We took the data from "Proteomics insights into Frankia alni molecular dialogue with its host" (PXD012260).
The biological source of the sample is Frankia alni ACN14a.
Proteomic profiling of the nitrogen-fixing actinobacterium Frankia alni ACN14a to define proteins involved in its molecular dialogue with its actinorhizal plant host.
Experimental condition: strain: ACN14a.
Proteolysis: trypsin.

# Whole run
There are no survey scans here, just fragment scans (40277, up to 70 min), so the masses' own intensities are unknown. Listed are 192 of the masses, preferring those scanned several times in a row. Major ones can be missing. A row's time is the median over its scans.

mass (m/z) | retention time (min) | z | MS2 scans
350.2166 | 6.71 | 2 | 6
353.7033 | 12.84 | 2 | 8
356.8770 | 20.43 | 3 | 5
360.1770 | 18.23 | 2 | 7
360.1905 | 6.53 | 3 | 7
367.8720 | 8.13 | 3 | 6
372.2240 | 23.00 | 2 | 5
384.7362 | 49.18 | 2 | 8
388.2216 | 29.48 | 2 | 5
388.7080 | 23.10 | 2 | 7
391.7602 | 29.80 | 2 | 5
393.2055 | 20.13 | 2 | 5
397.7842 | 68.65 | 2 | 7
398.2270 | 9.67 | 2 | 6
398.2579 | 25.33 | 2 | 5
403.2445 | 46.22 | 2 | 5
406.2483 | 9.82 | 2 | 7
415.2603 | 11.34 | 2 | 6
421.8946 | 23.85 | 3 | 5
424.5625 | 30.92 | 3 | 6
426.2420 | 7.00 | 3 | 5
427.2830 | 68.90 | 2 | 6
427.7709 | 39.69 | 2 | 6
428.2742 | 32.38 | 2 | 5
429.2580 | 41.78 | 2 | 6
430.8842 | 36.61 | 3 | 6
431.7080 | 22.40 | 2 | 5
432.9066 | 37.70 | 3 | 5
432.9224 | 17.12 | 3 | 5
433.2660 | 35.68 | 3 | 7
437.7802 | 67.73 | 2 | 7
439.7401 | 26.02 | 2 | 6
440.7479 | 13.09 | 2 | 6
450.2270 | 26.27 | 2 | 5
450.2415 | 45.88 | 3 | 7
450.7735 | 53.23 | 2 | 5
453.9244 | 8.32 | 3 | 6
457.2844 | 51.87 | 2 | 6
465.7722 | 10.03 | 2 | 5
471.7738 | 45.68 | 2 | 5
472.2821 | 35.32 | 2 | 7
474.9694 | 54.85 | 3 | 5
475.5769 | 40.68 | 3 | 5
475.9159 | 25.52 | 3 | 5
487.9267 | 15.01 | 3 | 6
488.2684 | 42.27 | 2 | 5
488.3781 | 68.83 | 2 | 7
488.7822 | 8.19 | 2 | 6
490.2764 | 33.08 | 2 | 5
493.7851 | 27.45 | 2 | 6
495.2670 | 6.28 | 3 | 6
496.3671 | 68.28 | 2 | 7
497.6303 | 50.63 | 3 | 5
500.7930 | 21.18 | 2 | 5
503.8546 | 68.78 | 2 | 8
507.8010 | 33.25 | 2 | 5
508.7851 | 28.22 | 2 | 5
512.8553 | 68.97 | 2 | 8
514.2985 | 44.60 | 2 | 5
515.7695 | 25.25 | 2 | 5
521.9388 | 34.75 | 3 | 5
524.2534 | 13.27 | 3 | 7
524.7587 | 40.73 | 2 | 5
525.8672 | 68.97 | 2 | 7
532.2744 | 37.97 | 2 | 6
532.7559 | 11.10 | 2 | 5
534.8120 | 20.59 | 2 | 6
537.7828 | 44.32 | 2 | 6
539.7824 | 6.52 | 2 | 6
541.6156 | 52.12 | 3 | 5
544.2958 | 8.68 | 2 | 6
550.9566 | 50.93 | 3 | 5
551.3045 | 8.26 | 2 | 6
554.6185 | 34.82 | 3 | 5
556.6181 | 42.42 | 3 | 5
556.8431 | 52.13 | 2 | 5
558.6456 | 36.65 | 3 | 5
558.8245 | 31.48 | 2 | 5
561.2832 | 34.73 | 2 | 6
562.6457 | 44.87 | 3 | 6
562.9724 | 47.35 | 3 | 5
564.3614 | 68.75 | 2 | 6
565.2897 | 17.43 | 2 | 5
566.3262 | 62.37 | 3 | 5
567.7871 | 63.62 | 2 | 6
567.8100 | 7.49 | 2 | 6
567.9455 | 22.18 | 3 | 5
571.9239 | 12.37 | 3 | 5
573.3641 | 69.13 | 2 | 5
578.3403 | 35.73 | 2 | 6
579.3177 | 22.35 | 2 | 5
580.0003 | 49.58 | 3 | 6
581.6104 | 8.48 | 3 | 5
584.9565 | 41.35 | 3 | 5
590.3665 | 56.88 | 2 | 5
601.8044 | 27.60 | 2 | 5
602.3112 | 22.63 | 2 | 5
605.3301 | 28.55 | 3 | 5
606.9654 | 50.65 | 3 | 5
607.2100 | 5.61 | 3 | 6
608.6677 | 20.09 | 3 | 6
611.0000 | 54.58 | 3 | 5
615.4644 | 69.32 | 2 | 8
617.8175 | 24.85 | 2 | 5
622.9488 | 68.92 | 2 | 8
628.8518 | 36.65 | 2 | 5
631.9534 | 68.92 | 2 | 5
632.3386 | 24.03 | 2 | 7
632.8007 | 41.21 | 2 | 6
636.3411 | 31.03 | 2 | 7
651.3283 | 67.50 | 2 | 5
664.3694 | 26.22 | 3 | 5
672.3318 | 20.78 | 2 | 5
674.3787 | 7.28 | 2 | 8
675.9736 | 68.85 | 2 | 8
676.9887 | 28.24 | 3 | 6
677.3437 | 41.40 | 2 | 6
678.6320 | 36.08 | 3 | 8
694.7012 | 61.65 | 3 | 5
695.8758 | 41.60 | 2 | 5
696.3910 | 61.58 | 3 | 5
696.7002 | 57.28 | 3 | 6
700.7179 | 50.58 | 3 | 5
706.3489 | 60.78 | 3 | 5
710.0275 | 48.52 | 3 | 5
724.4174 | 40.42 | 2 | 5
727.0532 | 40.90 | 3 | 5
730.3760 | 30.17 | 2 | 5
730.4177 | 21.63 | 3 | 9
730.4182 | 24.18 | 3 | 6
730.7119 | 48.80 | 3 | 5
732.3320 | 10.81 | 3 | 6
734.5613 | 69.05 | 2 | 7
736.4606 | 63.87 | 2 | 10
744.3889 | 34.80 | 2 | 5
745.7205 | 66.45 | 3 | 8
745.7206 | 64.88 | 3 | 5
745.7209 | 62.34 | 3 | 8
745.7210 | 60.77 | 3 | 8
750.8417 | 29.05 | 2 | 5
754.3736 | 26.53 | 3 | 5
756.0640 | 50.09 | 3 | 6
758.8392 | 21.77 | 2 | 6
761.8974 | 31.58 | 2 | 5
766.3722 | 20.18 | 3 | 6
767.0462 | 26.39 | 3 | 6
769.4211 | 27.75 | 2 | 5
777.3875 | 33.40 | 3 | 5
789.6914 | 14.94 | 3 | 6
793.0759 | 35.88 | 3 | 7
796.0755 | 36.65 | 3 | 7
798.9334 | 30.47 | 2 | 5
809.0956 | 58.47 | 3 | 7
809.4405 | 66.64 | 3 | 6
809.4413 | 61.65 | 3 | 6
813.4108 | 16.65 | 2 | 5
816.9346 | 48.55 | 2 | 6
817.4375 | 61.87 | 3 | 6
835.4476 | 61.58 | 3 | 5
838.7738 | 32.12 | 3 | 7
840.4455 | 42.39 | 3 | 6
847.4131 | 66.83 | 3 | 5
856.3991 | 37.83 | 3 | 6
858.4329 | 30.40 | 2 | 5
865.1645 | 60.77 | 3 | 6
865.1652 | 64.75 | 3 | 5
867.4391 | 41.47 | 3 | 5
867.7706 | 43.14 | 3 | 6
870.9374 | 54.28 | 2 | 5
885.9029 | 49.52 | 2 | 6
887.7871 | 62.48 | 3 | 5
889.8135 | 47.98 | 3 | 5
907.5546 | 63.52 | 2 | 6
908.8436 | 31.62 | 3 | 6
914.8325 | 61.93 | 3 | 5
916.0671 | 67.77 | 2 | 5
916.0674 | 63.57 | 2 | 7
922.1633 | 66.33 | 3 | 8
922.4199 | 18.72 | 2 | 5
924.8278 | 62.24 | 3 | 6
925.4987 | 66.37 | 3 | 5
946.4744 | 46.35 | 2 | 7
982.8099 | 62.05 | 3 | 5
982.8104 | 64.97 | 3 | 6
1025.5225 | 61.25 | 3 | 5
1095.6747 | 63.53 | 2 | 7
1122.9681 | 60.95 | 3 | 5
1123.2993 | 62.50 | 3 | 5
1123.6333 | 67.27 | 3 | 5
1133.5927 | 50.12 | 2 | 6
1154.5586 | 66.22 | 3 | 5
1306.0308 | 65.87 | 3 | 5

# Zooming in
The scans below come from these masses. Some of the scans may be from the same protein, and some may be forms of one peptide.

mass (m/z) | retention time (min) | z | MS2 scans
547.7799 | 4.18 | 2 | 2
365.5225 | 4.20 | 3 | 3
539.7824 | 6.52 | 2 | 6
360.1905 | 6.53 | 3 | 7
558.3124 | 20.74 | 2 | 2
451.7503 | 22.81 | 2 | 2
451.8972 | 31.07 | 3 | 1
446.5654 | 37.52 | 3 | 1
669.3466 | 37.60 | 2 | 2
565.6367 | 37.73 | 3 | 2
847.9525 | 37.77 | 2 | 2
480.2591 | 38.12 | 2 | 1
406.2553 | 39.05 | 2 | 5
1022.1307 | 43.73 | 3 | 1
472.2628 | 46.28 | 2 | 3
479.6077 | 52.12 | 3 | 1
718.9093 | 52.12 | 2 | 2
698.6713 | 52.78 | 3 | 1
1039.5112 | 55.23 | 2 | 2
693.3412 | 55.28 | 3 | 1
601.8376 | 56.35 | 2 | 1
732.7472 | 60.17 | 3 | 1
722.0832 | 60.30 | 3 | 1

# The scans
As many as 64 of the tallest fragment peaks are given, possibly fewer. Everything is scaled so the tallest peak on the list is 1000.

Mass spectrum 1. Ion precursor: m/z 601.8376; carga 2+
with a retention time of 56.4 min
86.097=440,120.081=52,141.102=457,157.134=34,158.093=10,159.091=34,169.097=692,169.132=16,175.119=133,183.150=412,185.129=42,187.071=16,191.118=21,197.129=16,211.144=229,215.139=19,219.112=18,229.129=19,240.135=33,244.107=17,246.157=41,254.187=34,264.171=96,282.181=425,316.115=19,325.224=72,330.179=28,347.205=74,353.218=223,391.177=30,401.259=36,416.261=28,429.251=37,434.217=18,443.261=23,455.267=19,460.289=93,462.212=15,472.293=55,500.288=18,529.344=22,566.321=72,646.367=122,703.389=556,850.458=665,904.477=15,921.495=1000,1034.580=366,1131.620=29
Candidate: APIAFGWLTAR
Confidence in the match: 99%
Protein: Oxidoreductase (FRAAL2452, Q0RMZ5)
Peak labels:
86.097  imm L/I
120.081  imm F
141.102  a2
157.134  int(IA-CO)
158.093  y1-NH3
159.091  imm W
169.097  b2
175.119  y1
183.150  int(PI-CO)
185.129  int(IA)
191.118  int(AF-CO)
197.129  int(LT-H2O)
211.144  int(PI)
215.139  int(LT)
219.112  int(AF)
229.129  y2-NH3
244.107  int(GW)
246.157  y2
254.187  a3
264.171  b3-H2O
282.181  b3
325.224  a4
330.179  y3-NH3
347.205  y3
353.218  b4
391.177  int(FGW)
429.251  int(PIAF)
443.261  y4-NH3
460.289  y4
462.212  int(AFGW)
472.293  a5
500.288  b5
566.321  y10(2+)
646.367  y5
703.389  y6
850.458  y7
904.477  y8-NH3
921.495  y8
1034.580  y9

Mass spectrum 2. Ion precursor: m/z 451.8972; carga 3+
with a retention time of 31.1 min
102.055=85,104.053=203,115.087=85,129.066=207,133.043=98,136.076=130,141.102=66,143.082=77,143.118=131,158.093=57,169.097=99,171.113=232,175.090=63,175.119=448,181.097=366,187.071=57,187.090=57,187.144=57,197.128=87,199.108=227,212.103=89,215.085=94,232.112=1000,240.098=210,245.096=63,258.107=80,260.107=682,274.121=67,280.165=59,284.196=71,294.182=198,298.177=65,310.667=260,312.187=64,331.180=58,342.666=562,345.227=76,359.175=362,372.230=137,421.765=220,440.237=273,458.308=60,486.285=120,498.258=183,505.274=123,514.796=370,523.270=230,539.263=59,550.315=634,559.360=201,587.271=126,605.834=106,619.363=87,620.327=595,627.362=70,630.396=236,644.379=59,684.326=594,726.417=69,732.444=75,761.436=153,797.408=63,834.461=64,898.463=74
Candidate: C(cam)VVPTLPM(ox)GAHR
Confidence in the match: 99%
Protein: Oxidoreductase (FRAAL2452, Q0RMZ5)
Peak labels:
104.053  imm M
129.066  int(GA)
133.043  a1
158.093  y1-NH3
171.113  int(PT-CO)
175.119  y1
181.097  int(PT-H2O)
197.128  int(VP)
199.108  int(PT)
232.112  a2
245.096  int(PM(ox))
260.107  b2
280.165  int(VPT-H2O)
298.177  int(VPT)
310.667  y6-CH4SO(2+)
331.180  a3
342.666  y6(2+)
359.175  b3
440.237  y4
498.258  y9(2+)
523.270  y5-CH4SO
539.263  b5-H2O
587.271  y5
620.327  y6-CH4SO
684.326  y6
797.408  y7
834.461  y8-CH4SO
898.463  y8

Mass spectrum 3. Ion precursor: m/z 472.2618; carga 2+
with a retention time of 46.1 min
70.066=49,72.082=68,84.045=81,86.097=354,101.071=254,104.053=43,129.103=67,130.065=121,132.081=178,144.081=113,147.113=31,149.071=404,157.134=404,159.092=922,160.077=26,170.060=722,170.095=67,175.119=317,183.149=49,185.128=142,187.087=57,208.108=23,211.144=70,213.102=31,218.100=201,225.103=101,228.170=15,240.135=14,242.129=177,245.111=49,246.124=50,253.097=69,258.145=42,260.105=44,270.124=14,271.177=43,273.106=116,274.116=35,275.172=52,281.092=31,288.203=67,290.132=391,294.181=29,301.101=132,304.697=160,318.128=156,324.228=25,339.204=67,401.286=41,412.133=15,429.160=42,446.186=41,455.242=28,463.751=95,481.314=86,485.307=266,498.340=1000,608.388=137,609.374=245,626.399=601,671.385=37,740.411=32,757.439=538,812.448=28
Candidate: WMQPLLR
Confidence in the match: 99%
Protein: Oxidoreductase (FRAAL2452, Q0RMZ5)
Peak labels:
70.066  imm P
84.045  imm Q-NH3
86.097  imm L/I
101.071  imm Q
104.053  imm M
159.092  imm W
175.119  y1
183.149  int(PL-CO)
211.144  int(PL)
260.105  int(MQ)
271.177  y2-NH3
288.203  y2
290.132  a2
318.128  b2
324.228  int(PLL)
339.204  int(QPL)
401.286  y3
429.160  b3-NH3
446.186  b3
463.751  prec-NH3(2+)
481.314  y4-NH3
498.340  y4
609.374  y5-NH3
626.399  y5
740.411  y6-NH3
757.439  y6

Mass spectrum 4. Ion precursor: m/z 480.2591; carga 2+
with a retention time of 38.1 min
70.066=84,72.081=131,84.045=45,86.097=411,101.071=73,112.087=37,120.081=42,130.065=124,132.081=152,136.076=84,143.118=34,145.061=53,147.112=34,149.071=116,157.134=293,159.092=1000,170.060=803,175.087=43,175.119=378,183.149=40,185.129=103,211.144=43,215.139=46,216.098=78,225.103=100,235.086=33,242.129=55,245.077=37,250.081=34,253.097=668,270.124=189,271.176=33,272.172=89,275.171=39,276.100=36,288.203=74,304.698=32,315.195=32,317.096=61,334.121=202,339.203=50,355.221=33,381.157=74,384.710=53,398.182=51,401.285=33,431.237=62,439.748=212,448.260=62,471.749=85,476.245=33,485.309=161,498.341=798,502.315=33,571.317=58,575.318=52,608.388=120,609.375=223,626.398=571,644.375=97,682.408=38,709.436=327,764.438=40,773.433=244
Relative to scan 3, this peptide measures about 15.99 Da heavier. The peaks in common include that scan's y1, y2, y3, y4 and y5. Shifted by that mass: that scan's b2 to 334.121, y6 to 773.433.
Candidate: WM(ox)QPLLR
Confidence in the match: 99%
Protein: Oxidoreductase (FRAAL2452, Q0RMZ5)
Peak labels:
70.066  imm P
84.045  imm Q-NH3
86.097  imm L/I
101.071  imm Q
112.087  imm R-NH3
159.092  imm W
175.119  y1
183.149  int(PL-CO)
211.144  int(PL)
270.124  b2-CH4SO
271.176  y2-NH3
276.100  int(M(ox)Q)
288.203  y2
334.121  b2
339.203  int(QPL)
398.182  b3-CH4SO
401.285  y3
448.260  prec-CH4SO(2+)
471.749  prec-NH3(2+)
498.341  y4
609.375  y5-NH3
626.398  y5
709.436  y6-CH4SO
773.433  y6

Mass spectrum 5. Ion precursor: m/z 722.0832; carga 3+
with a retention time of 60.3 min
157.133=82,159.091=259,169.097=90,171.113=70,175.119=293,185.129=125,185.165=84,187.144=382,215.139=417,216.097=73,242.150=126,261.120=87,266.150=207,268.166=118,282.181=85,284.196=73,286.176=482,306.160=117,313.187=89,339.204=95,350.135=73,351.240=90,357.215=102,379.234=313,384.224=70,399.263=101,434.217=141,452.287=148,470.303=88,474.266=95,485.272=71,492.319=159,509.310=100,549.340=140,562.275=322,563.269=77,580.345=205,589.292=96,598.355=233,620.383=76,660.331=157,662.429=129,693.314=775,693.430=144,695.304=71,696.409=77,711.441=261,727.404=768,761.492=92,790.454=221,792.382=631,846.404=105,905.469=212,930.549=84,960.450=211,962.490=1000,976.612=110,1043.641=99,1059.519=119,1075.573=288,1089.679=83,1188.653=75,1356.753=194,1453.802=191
Candidate: TLALAGALPPALLGLVMQQMR
Confidence in the match: 99%
Protein: Oxidoreductase (FRAAL2452, Q0RMZ5)
Peak labels:
157.133  int(LA-CO)
169.097  int(PA)
171.113  int(LG)
175.119  y1
185.129  int(LA)
187.144  a2
215.139  b2
242.150  int(LAG)
266.150  int(PPA)
268.166  b3-H2O
282.181  int(ALP)
284.196  int(LLG)
286.176  b3
306.160  y2
313.187  int(ALAG)
339.204  int(GALP)
379.234  int(ALPP)
399.263  b4
434.217  y3
452.287  b5-H2O
492.319  int(PPALL)
509.310  b6-H2O
549.340  int(PPALLG)
562.275  y4
580.345  b7-H2O
598.355  b7
693.314  y5
693.430  b8-H2O
711.441  b8
727.404  y13(2+)
792.382  y6
905.469  y7
962.490  y8
1075.573  y9
1188.653  y10
1356.753  y12
1453.802  y13

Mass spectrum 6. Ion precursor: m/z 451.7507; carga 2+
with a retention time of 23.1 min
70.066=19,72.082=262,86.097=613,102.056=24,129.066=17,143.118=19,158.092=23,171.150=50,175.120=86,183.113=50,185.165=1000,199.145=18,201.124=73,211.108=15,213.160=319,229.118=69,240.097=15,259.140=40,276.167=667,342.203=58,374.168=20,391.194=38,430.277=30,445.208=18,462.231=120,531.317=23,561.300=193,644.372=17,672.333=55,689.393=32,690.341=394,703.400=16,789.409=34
Candidate: LVEVADTR
Confidence in the match: 99%
Protein: Oxidoreductase (FRAAL2452, Q0RMZ5)
Peak labels:
72.082  imm V
86.097  imm L/I
102.056  imm E
158.092  y1-NH3
175.120  y1
185.165  a2
201.124  int(VE-CO)
211.108  int(VE-H2O)
213.160  b2
229.118  int(VE)
259.140  y2-NH3
276.167  y2
342.203  b3
374.168  y3-NH3
391.194  y3
445.208  y4-NH3
462.231  y4
561.300  y5
672.333  y6-H2O
690.341  y6
789.409  y7

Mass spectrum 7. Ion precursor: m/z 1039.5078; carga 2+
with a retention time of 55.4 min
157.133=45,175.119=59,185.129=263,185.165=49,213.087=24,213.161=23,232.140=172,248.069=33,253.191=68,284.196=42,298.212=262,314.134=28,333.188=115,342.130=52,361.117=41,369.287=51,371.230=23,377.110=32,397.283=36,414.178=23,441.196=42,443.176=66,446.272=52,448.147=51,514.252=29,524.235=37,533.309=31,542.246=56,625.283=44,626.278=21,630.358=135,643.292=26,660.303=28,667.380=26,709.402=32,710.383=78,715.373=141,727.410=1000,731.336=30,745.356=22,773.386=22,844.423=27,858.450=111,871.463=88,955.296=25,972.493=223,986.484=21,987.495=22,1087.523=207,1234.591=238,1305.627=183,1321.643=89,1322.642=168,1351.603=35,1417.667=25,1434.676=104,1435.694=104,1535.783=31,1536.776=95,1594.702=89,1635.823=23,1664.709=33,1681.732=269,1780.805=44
Candidate: IALVSC(cam)EAFDNMPPSLTGR
Confidence in the match: 99%
Protein: Oxidoreductase (FRAAL2452, Q0RMZ5)
Peak labels:
157.133  a2
175.119  y1
185.129  b2
185.165  int(LV-CO)
213.161  int(LV)
232.140  y2
248.069  int(SC(cam))
284.196  int(ALV)
298.212  b3
333.188  y3
361.117  int(C(cam)EA)
369.287  a4
371.230  int(ALVS)
377.110  int(SC(cam)E)
397.283  b4
446.272  y4
448.147  int(SC(cam)EA)
533.309  y5
630.358  y6
709.402  y7-H2O
710.383  y7-NH3
727.410  y7
773.386  b7
844.423  b8
858.450  y8
972.493  y9
1087.523  y10
1234.591  y11
1305.627  y12
1351.603  b12
1434.676  y13
1594.702  y14
1664.709  y15-NH3
1681.732  y15
1780.805  y16
Likely also present: TPDEVTISFTDGVPTGLDGR [z=2] - b3 314.134, b4 443.176, b5 542.246, b6 643.292, y7 715.373, y9 871.463, y10 986.484, y13 1321.643

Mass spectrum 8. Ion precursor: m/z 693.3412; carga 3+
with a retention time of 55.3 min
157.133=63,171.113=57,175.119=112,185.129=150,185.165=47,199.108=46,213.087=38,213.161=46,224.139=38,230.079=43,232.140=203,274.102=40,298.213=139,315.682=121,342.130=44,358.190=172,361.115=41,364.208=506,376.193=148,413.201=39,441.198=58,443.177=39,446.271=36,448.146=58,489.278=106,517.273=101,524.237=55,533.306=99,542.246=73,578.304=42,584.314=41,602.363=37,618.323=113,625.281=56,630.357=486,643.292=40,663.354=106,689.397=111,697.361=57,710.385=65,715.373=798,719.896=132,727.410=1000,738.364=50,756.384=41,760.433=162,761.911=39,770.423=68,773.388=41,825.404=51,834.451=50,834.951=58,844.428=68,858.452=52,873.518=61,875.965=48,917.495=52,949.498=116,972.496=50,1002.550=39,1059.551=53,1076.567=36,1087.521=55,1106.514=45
Same neutral mass as scan 7, at another charge and at about the same time. The peaks in common include that scan's y2, y4, y5, y6, y7, y8, y9 and y10.
Candidate: IALVSC(cam)EAFDNMPPSLTGR
Confidence in the match: 99%
Protein: Oxidoreductase (FRAAL2452, Q0RMZ5)
Peak labels:
157.133  a2
175.119  y1
185.129  b2
185.165  int(LV-CO)
213.161  int(LV)
230.079  int(DN)
232.140  y2
298.213  b3
315.682  y6(2+)
361.115  int(C(cam)EA)
364.208  y7(2+)
446.271  y4
533.306  y5
630.357  y6
710.385  y7-NH3
727.410  y7
773.388  b7
844.428  b8
858.452  y8
972.496  y9
1087.521  y10
1106.514  b10

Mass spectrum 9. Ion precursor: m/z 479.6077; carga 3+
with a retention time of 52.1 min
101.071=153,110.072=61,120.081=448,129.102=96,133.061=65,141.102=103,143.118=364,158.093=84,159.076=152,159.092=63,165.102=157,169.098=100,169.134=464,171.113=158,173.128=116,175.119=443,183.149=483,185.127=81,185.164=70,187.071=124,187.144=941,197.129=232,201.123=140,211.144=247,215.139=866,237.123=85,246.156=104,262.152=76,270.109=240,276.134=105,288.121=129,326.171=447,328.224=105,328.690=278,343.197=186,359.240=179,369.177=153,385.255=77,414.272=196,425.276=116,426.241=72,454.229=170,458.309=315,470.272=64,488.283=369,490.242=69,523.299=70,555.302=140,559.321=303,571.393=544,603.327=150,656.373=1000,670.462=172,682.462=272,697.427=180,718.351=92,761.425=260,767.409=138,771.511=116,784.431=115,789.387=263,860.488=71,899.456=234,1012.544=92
Candidate: TLIPLDQPAELAR
Confidence in the match: 99%
Protein: Oxidoreductase (FRAAL2452, Q0RMZ5)
Peak labels:
101.071  imm Q
141.102  int(PA-CO)
158.093  y1-NH3
169.098  int(PA)
175.119  y1
183.149  int(IP-CO)
185.127  int(LA)
187.144  a2
197.129  b2-H2O
211.144  int(IP)
215.139  b2
246.156  y2
326.171  int(PLD)
328.224  b3
328.690  y6(2+)
359.240  y3
425.276  b4
454.229  int(PLDQ)
470.272  y4-H2O
488.283  y4
555.302  y10(2+)
559.321  y5
603.327  y11-NH3(2+)
656.373  y6
767.409  y7-NH3
784.431  y7
860.488  b8-H2O
899.456  y8
1012.544  y9
Likely also present: DATVIGLIR [z=2] - b2 187.071, b3 288.121, y4 458.309, y5 571.393, y6 670.462, y7 771.511

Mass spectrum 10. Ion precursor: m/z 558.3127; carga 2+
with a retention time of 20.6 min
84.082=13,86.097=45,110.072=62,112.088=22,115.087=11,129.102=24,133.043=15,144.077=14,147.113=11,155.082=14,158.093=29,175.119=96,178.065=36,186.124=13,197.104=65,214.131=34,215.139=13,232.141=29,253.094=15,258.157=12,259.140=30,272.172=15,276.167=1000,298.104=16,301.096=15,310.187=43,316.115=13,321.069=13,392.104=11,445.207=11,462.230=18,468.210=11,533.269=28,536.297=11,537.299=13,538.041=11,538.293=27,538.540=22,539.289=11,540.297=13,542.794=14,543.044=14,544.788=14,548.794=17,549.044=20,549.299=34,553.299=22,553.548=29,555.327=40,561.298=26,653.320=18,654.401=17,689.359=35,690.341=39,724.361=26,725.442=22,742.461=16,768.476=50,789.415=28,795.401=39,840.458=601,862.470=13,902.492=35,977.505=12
Compared with scan 6, the neutral mass is about 213.12 Da heavier. Shared peaks include scan 6's y1, y2, y4, y5, y6 and y7. Shifted by that mass: that scan's b3 to 555.327 (b5 here).
Candidate: GRLVEVADTR
Confidence in the match: 99%
Protein: Oxidoreductase (FRAAL2452, Q0RMZ5)
Peak labels:
86.097  imm L/I
112.088  imm R-NH3
158.093  y1-NH3
175.119  y1
197.104  b2-NH3
214.131  b2
258.157  y2-H2O
259.140  y2-NH3
276.167  y2
310.187  b3-NH3
445.207  y4-NH3
462.230  y4
538.293  b5-NH3
549.299  prec-H2O(2+)
555.327  b5
561.298  y5
654.401  b6
690.341  y6
725.442  b7
789.415  y7
840.458  b8
902.492  y8

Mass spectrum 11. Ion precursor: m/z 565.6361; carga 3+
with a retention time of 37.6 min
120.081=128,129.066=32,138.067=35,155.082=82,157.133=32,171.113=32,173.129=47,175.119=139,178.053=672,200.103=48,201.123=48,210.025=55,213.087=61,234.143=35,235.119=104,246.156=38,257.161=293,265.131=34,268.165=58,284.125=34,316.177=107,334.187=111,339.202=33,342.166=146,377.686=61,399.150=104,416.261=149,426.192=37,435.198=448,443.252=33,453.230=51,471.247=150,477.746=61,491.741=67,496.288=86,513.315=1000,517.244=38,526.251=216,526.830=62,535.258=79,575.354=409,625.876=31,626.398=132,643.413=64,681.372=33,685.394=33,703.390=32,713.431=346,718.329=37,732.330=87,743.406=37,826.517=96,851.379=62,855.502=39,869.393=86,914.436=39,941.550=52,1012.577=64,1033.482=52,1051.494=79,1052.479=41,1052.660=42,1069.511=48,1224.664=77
Candidate: HPVHPDADLSLPGLAR
Confidence in the match: 99%
Protein: Oxidoreductase (FRAAL2452, Q0RMZ5)
Peak labels:
155.082  int(PG)
171.113  int(GL)
173.129  int(LS-CO)
175.119  y1
201.123  int(LS)
213.087  int(PD)
235.119  b2
246.156  y2
257.161  y5(2+)
268.165  int(LPG)
284.125  int(PDA)
316.177  b3-H2O
334.187  b3
339.202  int(PGLA)
342.166  b6(2+)
377.686  b7(2+)
399.150  int(PDAD)
416.261  y4
426.192  b8-H2O(2+)
435.198  b8(2+)
443.252  a4
453.230  b4-H2O
471.247  b4
491.741  b9(2+)
496.288  y5-NH3
513.315  y5
526.251  b10-H2O(2+)
535.258  b10(2+)
626.398  y6
713.431  y7
826.517  y8
851.379  b8-H2O
869.393  b8
941.550  y9
1012.577  y10
1051.494  b10-H2O
1069.511  b10
1224.664  y12

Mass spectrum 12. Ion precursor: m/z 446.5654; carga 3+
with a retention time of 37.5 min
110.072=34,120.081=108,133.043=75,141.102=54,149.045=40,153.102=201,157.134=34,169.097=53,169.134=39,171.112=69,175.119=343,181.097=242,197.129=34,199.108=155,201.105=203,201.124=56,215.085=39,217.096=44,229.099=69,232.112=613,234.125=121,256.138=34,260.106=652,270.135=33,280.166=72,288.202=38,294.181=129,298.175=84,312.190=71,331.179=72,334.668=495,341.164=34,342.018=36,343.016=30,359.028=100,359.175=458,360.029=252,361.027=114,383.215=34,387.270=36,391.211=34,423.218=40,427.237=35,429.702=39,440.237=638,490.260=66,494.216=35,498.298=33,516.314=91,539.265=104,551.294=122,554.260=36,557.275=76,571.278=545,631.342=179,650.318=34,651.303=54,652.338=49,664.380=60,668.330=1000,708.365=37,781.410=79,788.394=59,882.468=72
Compared with scan 2, the neutral mass is about 16.00 Da lighter. The peaks in common include scan 2's b2, b3, y1 and y4. Shifted by that mass, divided by the ion's charge: that scan's y5 to 571.278, y6 to 668.330, y6(2+) to 334.668, y7 to 781.410, y8 to 882.468.
Candidate: C(cam)VVPTLPMGAHR
Confidence in the match: 99%
Protein: Oxidoreductase (FRAAL2452, Q0RMZ5)
Peak labels:
110.072  imm H
133.043  a1
169.134  int(VP-CO)
171.112  int(PT-CO)
175.119  y1
181.097  int(PT-H2O)
197.129  int(VP)
199.108  int(PT)
201.105  int(PM-CO)
229.099  int(PM)
232.112  a2
260.106  b2
280.166  int(VPT-H2O)
294.181  int(PTL-H2O)
298.175  int(VPT)
312.190  int(PTL)
331.179  a3
334.668  y6(2+)
341.164  b3-H2O
359.175  b3
383.215  y3
391.211  y7(2+)
440.237  y4
490.260  y9(2+)
494.216  int(PMGAH)
539.265  b5-H2O
557.275  b5
571.278  y5
651.303  y6-NH3
668.330  y6
781.410  y7
882.468  y8

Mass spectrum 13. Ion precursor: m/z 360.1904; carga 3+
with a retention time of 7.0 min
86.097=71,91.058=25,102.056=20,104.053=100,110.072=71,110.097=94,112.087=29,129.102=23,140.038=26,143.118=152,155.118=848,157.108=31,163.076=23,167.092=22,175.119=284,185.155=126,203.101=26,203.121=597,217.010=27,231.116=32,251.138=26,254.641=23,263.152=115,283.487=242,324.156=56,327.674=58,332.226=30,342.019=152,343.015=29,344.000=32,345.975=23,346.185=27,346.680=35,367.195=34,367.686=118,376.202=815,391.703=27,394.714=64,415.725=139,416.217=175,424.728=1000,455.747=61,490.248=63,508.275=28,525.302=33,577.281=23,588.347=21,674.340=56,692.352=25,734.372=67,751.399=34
Candidate: VMPPEHGRR
Confidence in the match: 99%
Protein: Oxidoreductase (FRAAL2452, Q0RMZ5)
Peak labels:
102.056  imm E
104.053  imm M
110.072  imm H
112.087  imm R-NH3
157.108  y1-H2O
175.119  y1
203.121  a2
231.116  b2
251.138  y6(3+)
254.641  y4-NH3(2+)
263.152  y4(2+)
283.487  y7(3+)
324.156  int(PPE)
327.674  y5(2+)
367.195  y6-H2O(2+)
367.686  y6-NH3(2+)
376.202  y6(2+)
415.725  y7-H2O(2+)
416.217  y7-NH3(2+)
424.728  y7(2+)
490.248  y8(2+)
508.275  y4-NH3
525.302  y4
577.281  int(PEHGR)
674.340  int(PPEHGR)
734.372  y6-NH3
751.399  y6

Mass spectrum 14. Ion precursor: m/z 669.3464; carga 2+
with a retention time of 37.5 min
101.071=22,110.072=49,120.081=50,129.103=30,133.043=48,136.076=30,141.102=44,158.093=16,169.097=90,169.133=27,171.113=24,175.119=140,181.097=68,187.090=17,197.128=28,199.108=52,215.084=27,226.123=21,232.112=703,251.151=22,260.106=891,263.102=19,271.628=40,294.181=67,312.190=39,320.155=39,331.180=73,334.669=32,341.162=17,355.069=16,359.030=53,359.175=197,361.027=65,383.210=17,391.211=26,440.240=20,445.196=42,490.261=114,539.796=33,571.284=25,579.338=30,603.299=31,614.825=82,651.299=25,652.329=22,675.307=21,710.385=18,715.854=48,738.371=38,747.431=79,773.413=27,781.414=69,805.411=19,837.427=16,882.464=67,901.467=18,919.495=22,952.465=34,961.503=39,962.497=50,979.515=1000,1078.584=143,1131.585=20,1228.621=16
The same neutral mass as scan 12, in a different charge state and at about the same time. Shared peaks include scan 12's b3, y1, y4, y6(2+), y7, y7(2+), y8 and y9(2+).
Candidate: C(cam)VVPTLPMGAHR
Confidence in the match: 99%
Protein: Oxidoreductase (FRAAL2452, Q0RMZ5)
Peak labels:
110.072  imm H
133.043  a1
158.093  y1-NH3
169.133  int(VP-CO)
171.113  int(PT-CO)
175.119  y1
181.097  int(PT-H2O)
197.128  int(VP)
199.108  int(PT)
232.112  a2
260.106  b2
294.181  int(PTL-H2O)
312.190  int(PTL)
331.180  a3
334.669  y6(2+)
341.162  b3-H2O
359.175  b3
391.211  y7(2+)
440.240  y4
490.261  y9(2+)
539.796  y10(2+)
651.299  y6-NH3
781.414  y7
882.464  y8
961.503  y9-H2O
962.497  y9-NH3
979.515  y9
1078.584  y10

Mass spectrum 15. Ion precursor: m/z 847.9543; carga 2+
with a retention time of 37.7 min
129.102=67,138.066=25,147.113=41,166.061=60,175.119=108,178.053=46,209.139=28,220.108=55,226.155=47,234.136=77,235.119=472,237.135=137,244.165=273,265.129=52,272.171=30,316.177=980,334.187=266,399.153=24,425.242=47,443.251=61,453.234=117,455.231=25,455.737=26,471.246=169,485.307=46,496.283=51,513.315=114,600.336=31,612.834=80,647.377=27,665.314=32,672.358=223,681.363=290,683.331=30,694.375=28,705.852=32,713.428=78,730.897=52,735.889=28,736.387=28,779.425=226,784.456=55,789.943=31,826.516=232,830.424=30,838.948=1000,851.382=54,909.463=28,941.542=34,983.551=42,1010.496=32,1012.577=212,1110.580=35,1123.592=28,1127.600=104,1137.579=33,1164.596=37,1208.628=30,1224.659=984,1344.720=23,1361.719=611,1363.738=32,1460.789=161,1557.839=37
The same neutral mass as scan 11, at another charge and at about the same time. Recurring here: that scan's b4, y1, y5, y7, y8, y9, y10 and y12.
Candidate: HPVHPDADLSLPGLAR
Confidence in the match: 99%
Protein: Oxidoreductase (FRAAL2452, Q0RMZ5)
Peak labels:
175.119  y1
209.139  int(VH-CO)
235.119  b2
237.135  int(VH)
316.177  b3-H2O
334.187  b3
399.153  int(PDAD)
443.251  a4
453.234  b4-H2O
471.246  b4
496.283  y5-NH3
513.315  y5
612.834  y12(2+)
665.314  b6-H2O
672.358  y13-H2O(2+)
681.363  y13(2+)
683.331  b6
713.428  y7
730.897  y14(2+)
779.425  y15(2+)
826.516  y8
838.948  prec-H2O(2+)
851.382  b8-H2O
941.542  y9
1012.577  y10
1110.580  y11-NH3
1127.600  y11
1224.659  y12
1361.719  y13
1460.789  y14
1557.839  y15

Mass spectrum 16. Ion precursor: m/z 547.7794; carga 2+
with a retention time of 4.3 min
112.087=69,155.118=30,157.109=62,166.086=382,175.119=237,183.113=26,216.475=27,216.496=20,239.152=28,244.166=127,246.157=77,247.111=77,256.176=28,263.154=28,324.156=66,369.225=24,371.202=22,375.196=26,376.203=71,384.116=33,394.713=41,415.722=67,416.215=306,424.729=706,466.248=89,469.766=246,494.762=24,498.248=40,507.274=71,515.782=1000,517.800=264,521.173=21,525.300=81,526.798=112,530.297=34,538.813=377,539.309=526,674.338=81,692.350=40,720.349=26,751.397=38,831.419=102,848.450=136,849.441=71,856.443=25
Compared with scan 13, the neutral mass is about 15.99 Da heavier. Shared peaks include scan 13's y1, y4, y4(2+), y6, y6(2+) and y7(2+). Moved by the same mass, divided by the ion's charge: scan 13's b2 to 247.111, y8(2+) to 498.248.
Candidate: VM(ox)PPEHGRR
Confidence in the match: 98%
Protein: Oxidoreductase (FRAAL2452, Q0RMZ5)
Peak labels:
112.087  imm R-NH3
157.109  y1-H2O
175.119  y1
183.113  b2-CH4SO
247.111  b2
263.154  y4(2+)
324.156  int(PPE)
376.203  y6(2+)
415.722  y7-H2O(2+)
416.215  y7-NH3(2+)
424.729  y7(2+)
466.248  y8-CH4SO(2+)
498.248  y8(2+)
515.782  prec-CH4SO(2+)
525.300  y4
674.338  int(PPEHGR)
751.397  y6
831.419  y7-NH3
848.450  y7
856.443  b8-CH4SO

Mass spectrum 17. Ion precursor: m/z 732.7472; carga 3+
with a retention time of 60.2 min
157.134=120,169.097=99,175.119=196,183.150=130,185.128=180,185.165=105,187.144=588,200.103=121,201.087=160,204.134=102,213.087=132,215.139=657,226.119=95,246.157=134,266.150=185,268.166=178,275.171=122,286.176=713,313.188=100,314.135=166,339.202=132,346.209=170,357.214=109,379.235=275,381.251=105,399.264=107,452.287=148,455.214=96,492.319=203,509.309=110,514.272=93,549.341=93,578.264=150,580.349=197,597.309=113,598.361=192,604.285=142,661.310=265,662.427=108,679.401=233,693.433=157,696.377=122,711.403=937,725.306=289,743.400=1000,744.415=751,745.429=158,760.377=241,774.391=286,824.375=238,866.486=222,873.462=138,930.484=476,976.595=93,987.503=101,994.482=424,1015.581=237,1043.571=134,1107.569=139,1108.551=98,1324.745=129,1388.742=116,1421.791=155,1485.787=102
Compared with scan 5, this peptide measures about 31.99 Da heavier. Recurring here: that scan's b2, b3, b4, b7 and y1. Moved by the same mass: that scan's y5 to 725.306, y6 to 824.375, y8 to 994.482, y9 to 1107.569, y12 to 1388.742.
Candidate: TLALAGALPPALLGLVM(ox)QQM(ox)R
Confidence in the match: 99%
Protein: Oxidoreductase (FRAAL2452, Q0RMZ5)
Peak labels:
157.134  int(LA-CO)
169.097  int(PA)
175.119  y1
185.128  int(LA)
187.144  a2
200.103  int(AGA)
215.139  b2
266.150  int(PPA)
268.166  b3-H2O
286.176  b3
313.188  int(ALAG)
339.202  int(GALP)
379.235  int(ALPP)
381.251  b4-H2O
399.264  b4
452.287  b5-H2O
492.319  int(PPALL)
509.309  b6-H2O
514.272  y4-CH4SO
549.341  int(PPALLG)
580.349  b7-H2O
598.361  b7
661.310  y5-CH4SO
693.433  b8-H2O
711.403  y13-CH4SO(2+)
725.306  y5
743.400  y13(2+)
760.377  y6-CH4SO
824.375  y6
873.462  y7-CH4SO
930.484  y8-CH4SO
994.482  y8
1043.571  y9-CH4SO
1107.569  y9
1324.745  y12-CH4SO
1388.742  y12
1421.791  y13-CH4SO
1485.787  y13

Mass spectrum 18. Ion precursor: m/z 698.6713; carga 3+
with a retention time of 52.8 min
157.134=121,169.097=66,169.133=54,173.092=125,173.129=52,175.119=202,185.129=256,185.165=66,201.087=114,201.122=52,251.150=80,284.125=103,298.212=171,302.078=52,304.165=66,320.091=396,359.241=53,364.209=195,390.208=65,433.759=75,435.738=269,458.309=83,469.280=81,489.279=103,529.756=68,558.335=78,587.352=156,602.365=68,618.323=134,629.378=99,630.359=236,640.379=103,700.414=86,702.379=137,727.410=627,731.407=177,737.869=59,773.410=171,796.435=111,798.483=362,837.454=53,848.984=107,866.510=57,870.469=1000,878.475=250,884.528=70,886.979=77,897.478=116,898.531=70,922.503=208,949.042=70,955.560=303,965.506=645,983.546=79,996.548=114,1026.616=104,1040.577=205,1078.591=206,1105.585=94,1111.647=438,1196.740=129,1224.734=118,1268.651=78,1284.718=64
Relative to scan 8, the neutral mass is about 15.99 Da heavier. Shared peaks include that scan's b2, b3, y1, y6, y7 and y7(2+).
Candidate: IALVSC(cam)EAFDNM(ox)PPSLTGR
Confidence in the match: 90%
Protein: Oxidoreductase (FRAAL2452, Q0RMZ5)
Peak labels:
157.134  a2
175.119  y1
185.129  b2
298.212  b3
364.209  y7(2+)
630.359  y6
727.410  y7

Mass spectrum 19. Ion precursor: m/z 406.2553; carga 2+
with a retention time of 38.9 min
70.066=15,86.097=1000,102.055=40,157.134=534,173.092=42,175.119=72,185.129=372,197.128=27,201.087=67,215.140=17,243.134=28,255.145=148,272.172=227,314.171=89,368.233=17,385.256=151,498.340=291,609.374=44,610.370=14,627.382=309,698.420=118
Candidate: LAELLPR
Confidence in the match: 99%
Protein: Oxidoreductase (FRAAL2452, Q0RMZ5)
Peak labels:
70.066  imm P
86.097  imm L/I
102.055  imm E
157.134  a2
173.092  int(AE-CO)
175.119  y1
185.129  b2
201.087  int(AE)
215.140  int(EL-CO)
243.134  int(EL)
255.145  y2-NH3
272.172  y2
314.171  b3
368.233  y3-NH3
385.256  y3
498.340  y4
609.374  y5-H2O
627.382  y5
698.420  y6

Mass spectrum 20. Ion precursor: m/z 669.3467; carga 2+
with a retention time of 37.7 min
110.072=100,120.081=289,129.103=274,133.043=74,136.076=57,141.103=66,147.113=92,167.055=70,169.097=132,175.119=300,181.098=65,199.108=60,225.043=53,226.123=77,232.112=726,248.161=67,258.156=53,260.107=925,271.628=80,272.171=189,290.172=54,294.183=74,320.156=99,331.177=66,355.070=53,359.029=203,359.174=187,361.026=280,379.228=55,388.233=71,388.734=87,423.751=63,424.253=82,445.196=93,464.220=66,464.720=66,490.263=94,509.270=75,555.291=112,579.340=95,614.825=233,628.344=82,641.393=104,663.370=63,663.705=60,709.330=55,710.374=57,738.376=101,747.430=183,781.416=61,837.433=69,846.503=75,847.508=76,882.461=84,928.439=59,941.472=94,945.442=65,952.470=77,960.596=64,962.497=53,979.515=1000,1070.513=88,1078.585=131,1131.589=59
Same precursor as scan 14 and at about the same time. The peaks in common include scan 14's b2, b3, y1, y7, y8, y9, y9(2+) and y10.
Candidate: C(cam)VVPTLPMGAHR
Confidence in the match: 90%
Protein: Oxidoreductase (FRAAL2452, Q0RMZ5)
Peak labels:
110.072  imm H
133.043  a1
175.119  y1
181.098  int(PT-H2O)
199.108  int(PT)
232.112  a2
260.107  b2
331.177  a3
359.174  b3
490.263  y9(2+)
781.416  y7
882.461  y8
962.497  y9-NH3
979.515  y9
1078.585  y10

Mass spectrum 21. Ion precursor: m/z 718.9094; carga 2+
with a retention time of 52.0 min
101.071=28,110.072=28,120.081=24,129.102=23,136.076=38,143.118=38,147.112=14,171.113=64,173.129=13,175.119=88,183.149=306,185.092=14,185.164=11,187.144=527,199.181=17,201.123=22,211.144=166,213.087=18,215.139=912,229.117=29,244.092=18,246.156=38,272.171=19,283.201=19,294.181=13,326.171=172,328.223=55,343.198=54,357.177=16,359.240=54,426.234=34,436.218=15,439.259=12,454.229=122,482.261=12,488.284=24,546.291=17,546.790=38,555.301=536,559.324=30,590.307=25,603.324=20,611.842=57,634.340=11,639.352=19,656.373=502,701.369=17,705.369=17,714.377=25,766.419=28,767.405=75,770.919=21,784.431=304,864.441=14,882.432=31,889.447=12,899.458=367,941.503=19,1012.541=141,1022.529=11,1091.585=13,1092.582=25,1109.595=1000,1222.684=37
The same neutral mass as scan 9, at another charge and at about the same time. Shared peaks include scan 9's y3, y4, y5, y6, y7, y8, y9 and y10(2+).
Candidate: TLIPLDQPAELAR
Confidence in the match: 99%
Protein: Oxidoreductase (FRAAL2452, Q0RMZ5)
Peak labels:
101.071  imm Q
175.119  y1
183.149  int(IP-CO)
187.144  a2
201.123  int(LD-CO)
211.144  int(IP)
215.139  b2
229.117  int(LD)
244.092  int(DQ)
246.156  y2
326.171  int(PLD)
328.223  b3
357.177  int(LDQ)
359.240  y3
454.229  int(PLDQ)
482.261  int(PAELA)
488.284  y4
546.291  y10-H2O(2+)
546.790  y10-NH3(2+)
555.301  y10(2+)
559.324  y5
611.842  y11(2+)
639.352  y6-NH3
656.373  y6
766.419  y7-H2O
767.405  y7-NH3
784.431  y7
882.432  y8-NH3
899.458  y8
1012.541  y9
1091.585  y10-H2O
1109.595  y10
1222.684  y11

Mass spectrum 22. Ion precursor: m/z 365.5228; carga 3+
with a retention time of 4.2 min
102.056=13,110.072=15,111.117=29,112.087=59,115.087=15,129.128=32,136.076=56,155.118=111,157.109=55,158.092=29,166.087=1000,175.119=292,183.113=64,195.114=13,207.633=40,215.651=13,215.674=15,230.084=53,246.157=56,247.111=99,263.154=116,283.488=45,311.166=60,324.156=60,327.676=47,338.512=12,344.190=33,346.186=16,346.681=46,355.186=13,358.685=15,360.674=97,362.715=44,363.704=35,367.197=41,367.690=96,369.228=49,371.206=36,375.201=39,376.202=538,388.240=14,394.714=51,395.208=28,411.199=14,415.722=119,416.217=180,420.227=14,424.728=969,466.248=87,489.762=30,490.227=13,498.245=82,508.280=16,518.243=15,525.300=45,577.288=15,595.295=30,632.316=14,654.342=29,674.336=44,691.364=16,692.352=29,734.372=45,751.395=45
The same neutral mass as scan 16, in a different charge state and at about the same time. Recurring here: that scan's b2, y1, y4, y4(2+), y6, y6(2+), y7(2+) and y8(2+).
Candidate: VM(ox)PPEHGRR
Confidence in the match: 99%
Protein: Oxidoreductase (FRAAL2452, Q0RMZ5)
Peak labels:
102.056  imm E
110.072  imm H
112.087  imm R-NH3
157.109  y1-H2O
158.092  y1-NH3
175.119  y1
183.113  b2-CH4SO
195.114  int(PP)
247.111  b2
263.154  y4(2+)
283.488  y7(3+)
324.156  int(PPE)
327.676  y5(2+)
344.190  prec-CH4SO(3+)
367.197  y6-H2O(2+)
367.690  y6-NH3(2+)
376.202  y6(2+)
388.240  y3
415.722  y7-H2O(2+)
416.217  y7-NH3(2+)
424.728  y7(2+)
466.248  y8-CH4SO(2+)
498.245  y8(2+)
508.280  y4-NH3
525.300  y4
577.288  int(PEHGR)
654.342  y5
674.336  int(PPEHGR)
734.372  y6-NH3
751.395  y6

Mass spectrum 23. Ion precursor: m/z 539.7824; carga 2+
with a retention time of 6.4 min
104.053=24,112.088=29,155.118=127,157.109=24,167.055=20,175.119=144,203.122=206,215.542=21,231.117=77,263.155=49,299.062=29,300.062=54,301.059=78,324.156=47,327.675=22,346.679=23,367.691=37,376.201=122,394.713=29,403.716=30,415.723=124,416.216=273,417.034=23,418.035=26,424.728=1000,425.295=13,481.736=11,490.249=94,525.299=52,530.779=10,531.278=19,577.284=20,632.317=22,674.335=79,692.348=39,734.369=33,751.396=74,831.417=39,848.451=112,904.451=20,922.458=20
Same neutral mass as scan 13, in a different charge state. Shared peaks include scan 13's y1, y4, y4(2+), y5(2+), y6, y6(2+), y7(2+) and y8(2+).
Candidate: VMPPEHGRR
Confidence in the match: 99%
Protein: Oxidoreductase (FRAAL2452, Q0RMZ5)
Peak labels:
104.053  imm M
112.088  imm R-NH3
157.109  y1-H2O
175.119  y1
203.122  a2
231.117  b2
263.155  y4(2+)
324.156  int(PPE)
327.675  y5(2+)
367.691  y6-NH3(2+)
376.201  y6(2+)
415.723  y7-H2O(2+)
416.216  y7-NH3(2+)
424.728  y7(2+)
481.736  y8-NH3(2+)
490.249  y8(2+)
525.299  y4
530.779  prec-H2O(2+)
577.284  int(PEHGR)
674.335  int(PPEHGR)
734.369  y6-NH3
751.396  y6
831.417  y7-NH3
848.451  y7
904.451  b8

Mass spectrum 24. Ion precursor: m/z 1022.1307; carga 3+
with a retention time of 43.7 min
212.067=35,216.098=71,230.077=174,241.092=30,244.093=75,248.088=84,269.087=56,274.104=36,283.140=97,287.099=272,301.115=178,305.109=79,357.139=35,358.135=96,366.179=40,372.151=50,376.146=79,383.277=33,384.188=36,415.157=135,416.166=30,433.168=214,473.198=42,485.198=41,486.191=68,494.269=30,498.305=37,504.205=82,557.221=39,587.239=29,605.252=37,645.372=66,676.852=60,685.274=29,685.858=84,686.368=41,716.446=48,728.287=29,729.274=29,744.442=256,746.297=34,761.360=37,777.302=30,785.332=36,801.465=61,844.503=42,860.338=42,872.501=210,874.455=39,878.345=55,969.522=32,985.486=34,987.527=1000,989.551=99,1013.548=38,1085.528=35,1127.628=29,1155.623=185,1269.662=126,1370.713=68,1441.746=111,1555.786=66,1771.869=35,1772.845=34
Candidate: ILRDFVGADPANTANTDNTAETGDTAGAGDGG
Confidence in the match: 99%
Protein: Oxidoreductase (FRAAL2452, Q0RMZ5)
Peak labels:
216.098  int(NT)
230.077  y3-H2O
244.093  int(GAD)
248.088  y3
274.104  int(TGD)
283.140  int(PAN)
287.099  y4-H2O
301.115  int(GAGD)
305.109  y4
358.135  y5-H2O
376.146  y5
383.277  b3
384.188  int(PANT)
415.157  y6-H2O
433.168  y6
486.191  y7-H2O
494.269  b9(2+)
498.305  b4
504.205  y7
587.239  y8-H2O
605.252  y8
645.372  b5
676.852  b13-H2O(2+)
685.858  b13(2+)
716.446  a6
744.442  b6
777.302  y10
801.465  b7
844.503  a8
860.338  y11-H2O
872.501  b8
878.345  y11
969.522  b9-H2O
987.527  b9
1127.628  a11
1155.623  b11
1269.662  b12
1370.713  b13
1441.746  b14
1555.786  b15
1771.869  b17

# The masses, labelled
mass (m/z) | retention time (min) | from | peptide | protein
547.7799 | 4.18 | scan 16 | VM(ox)PPEHGRR | Oxidoreductase (Q0RMZ5)
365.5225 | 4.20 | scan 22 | VM(ox)PPEHGRR | Oxidoreductase (Q0RMZ5)
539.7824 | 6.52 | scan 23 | VMPPEHGRR | Oxidoreductase (Q0RMZ5)
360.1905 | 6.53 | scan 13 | VMPPEHGRR | Oxidoreductase (Q0RMZ5)
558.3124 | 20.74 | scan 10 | GRLVEVADTR | Oxidoreductase (Q0RMZ5)
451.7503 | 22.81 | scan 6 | LVEVADTR | Oxidoreductase (Q0RMZ5)
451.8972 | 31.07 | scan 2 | C(cam)VVPTLPM(ox)GAHR | Oxidoreductase (Q0RMZ5)
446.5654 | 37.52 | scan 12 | C(cam)VVPTLPMGAHR | Oxidoreductase (Q0RMZ5)
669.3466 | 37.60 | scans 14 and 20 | C(cam)VVPTLPMGAHR | Oxidoreductase (Q0RMZ5)
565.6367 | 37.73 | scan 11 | HPVHPDADLSLPGLAR | Oxidoreductase (Q0RMZ5)
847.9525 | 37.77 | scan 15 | HPVHPDADLSLPGLAR | Oxidoreductase (Q0RMZ5)
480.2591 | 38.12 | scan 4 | WM(ox)QPLLR | Oxidoreductase (Q0RMZ5)
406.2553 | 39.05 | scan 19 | LAELLPR | Oxidoreductase (Q0RMZ5)
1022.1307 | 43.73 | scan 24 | ILRDFVGADPANTANTDNTAETGDTAGAGDGG | Oxidoreductase (Q0RMZ5)
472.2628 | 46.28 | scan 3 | WMQPLLR | Oxidoreductase (Q0RMZ5)
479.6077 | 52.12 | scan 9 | TLIPLDQPAELAR | Oxidoreductase (Q0RMZ5)
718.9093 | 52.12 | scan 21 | TLIPLDQPAELAR | Oxidoreductase (Q0RMZ5)
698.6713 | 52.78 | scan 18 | IALVSC(cam)EAFDNM(ox)PPSLTGR | Oxidoreductase (Q0RMZ5)
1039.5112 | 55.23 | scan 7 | IALVSC(cam)EAFDNMPPSLTGR | Oxidoreductase (Q0RMZ5)
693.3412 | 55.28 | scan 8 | IALVSC(cam)EAFDNMPPSLTGR | Oxidoreductase (Q0RMZ5)
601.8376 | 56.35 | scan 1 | APIAFGWLTAR | Oxidoreductase (Q0RMZ5)
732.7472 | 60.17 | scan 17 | TLALAGALPPALLGLVM(ox)QQM(ox)R | Oxidoreductase (Q0RMZ5)
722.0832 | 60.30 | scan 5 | TLALAGALPPALLGLVMQQMR | Oxidoreductase (Q0RMZ5)

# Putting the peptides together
- Scans 1, 2, 3, 4, 5, 6, 7, 8, 9, 10, 11, 12, 13, 14, 15, 16, 17, 18, 19, 20, 21, 22, 23 and 24: 12 peptides of Oxidoreductase (FRAAL2452, Q0RMZ5). These scans cover residues 88-115, 160-199, 206-216, 224-230 and 280-350 of its 350 residues.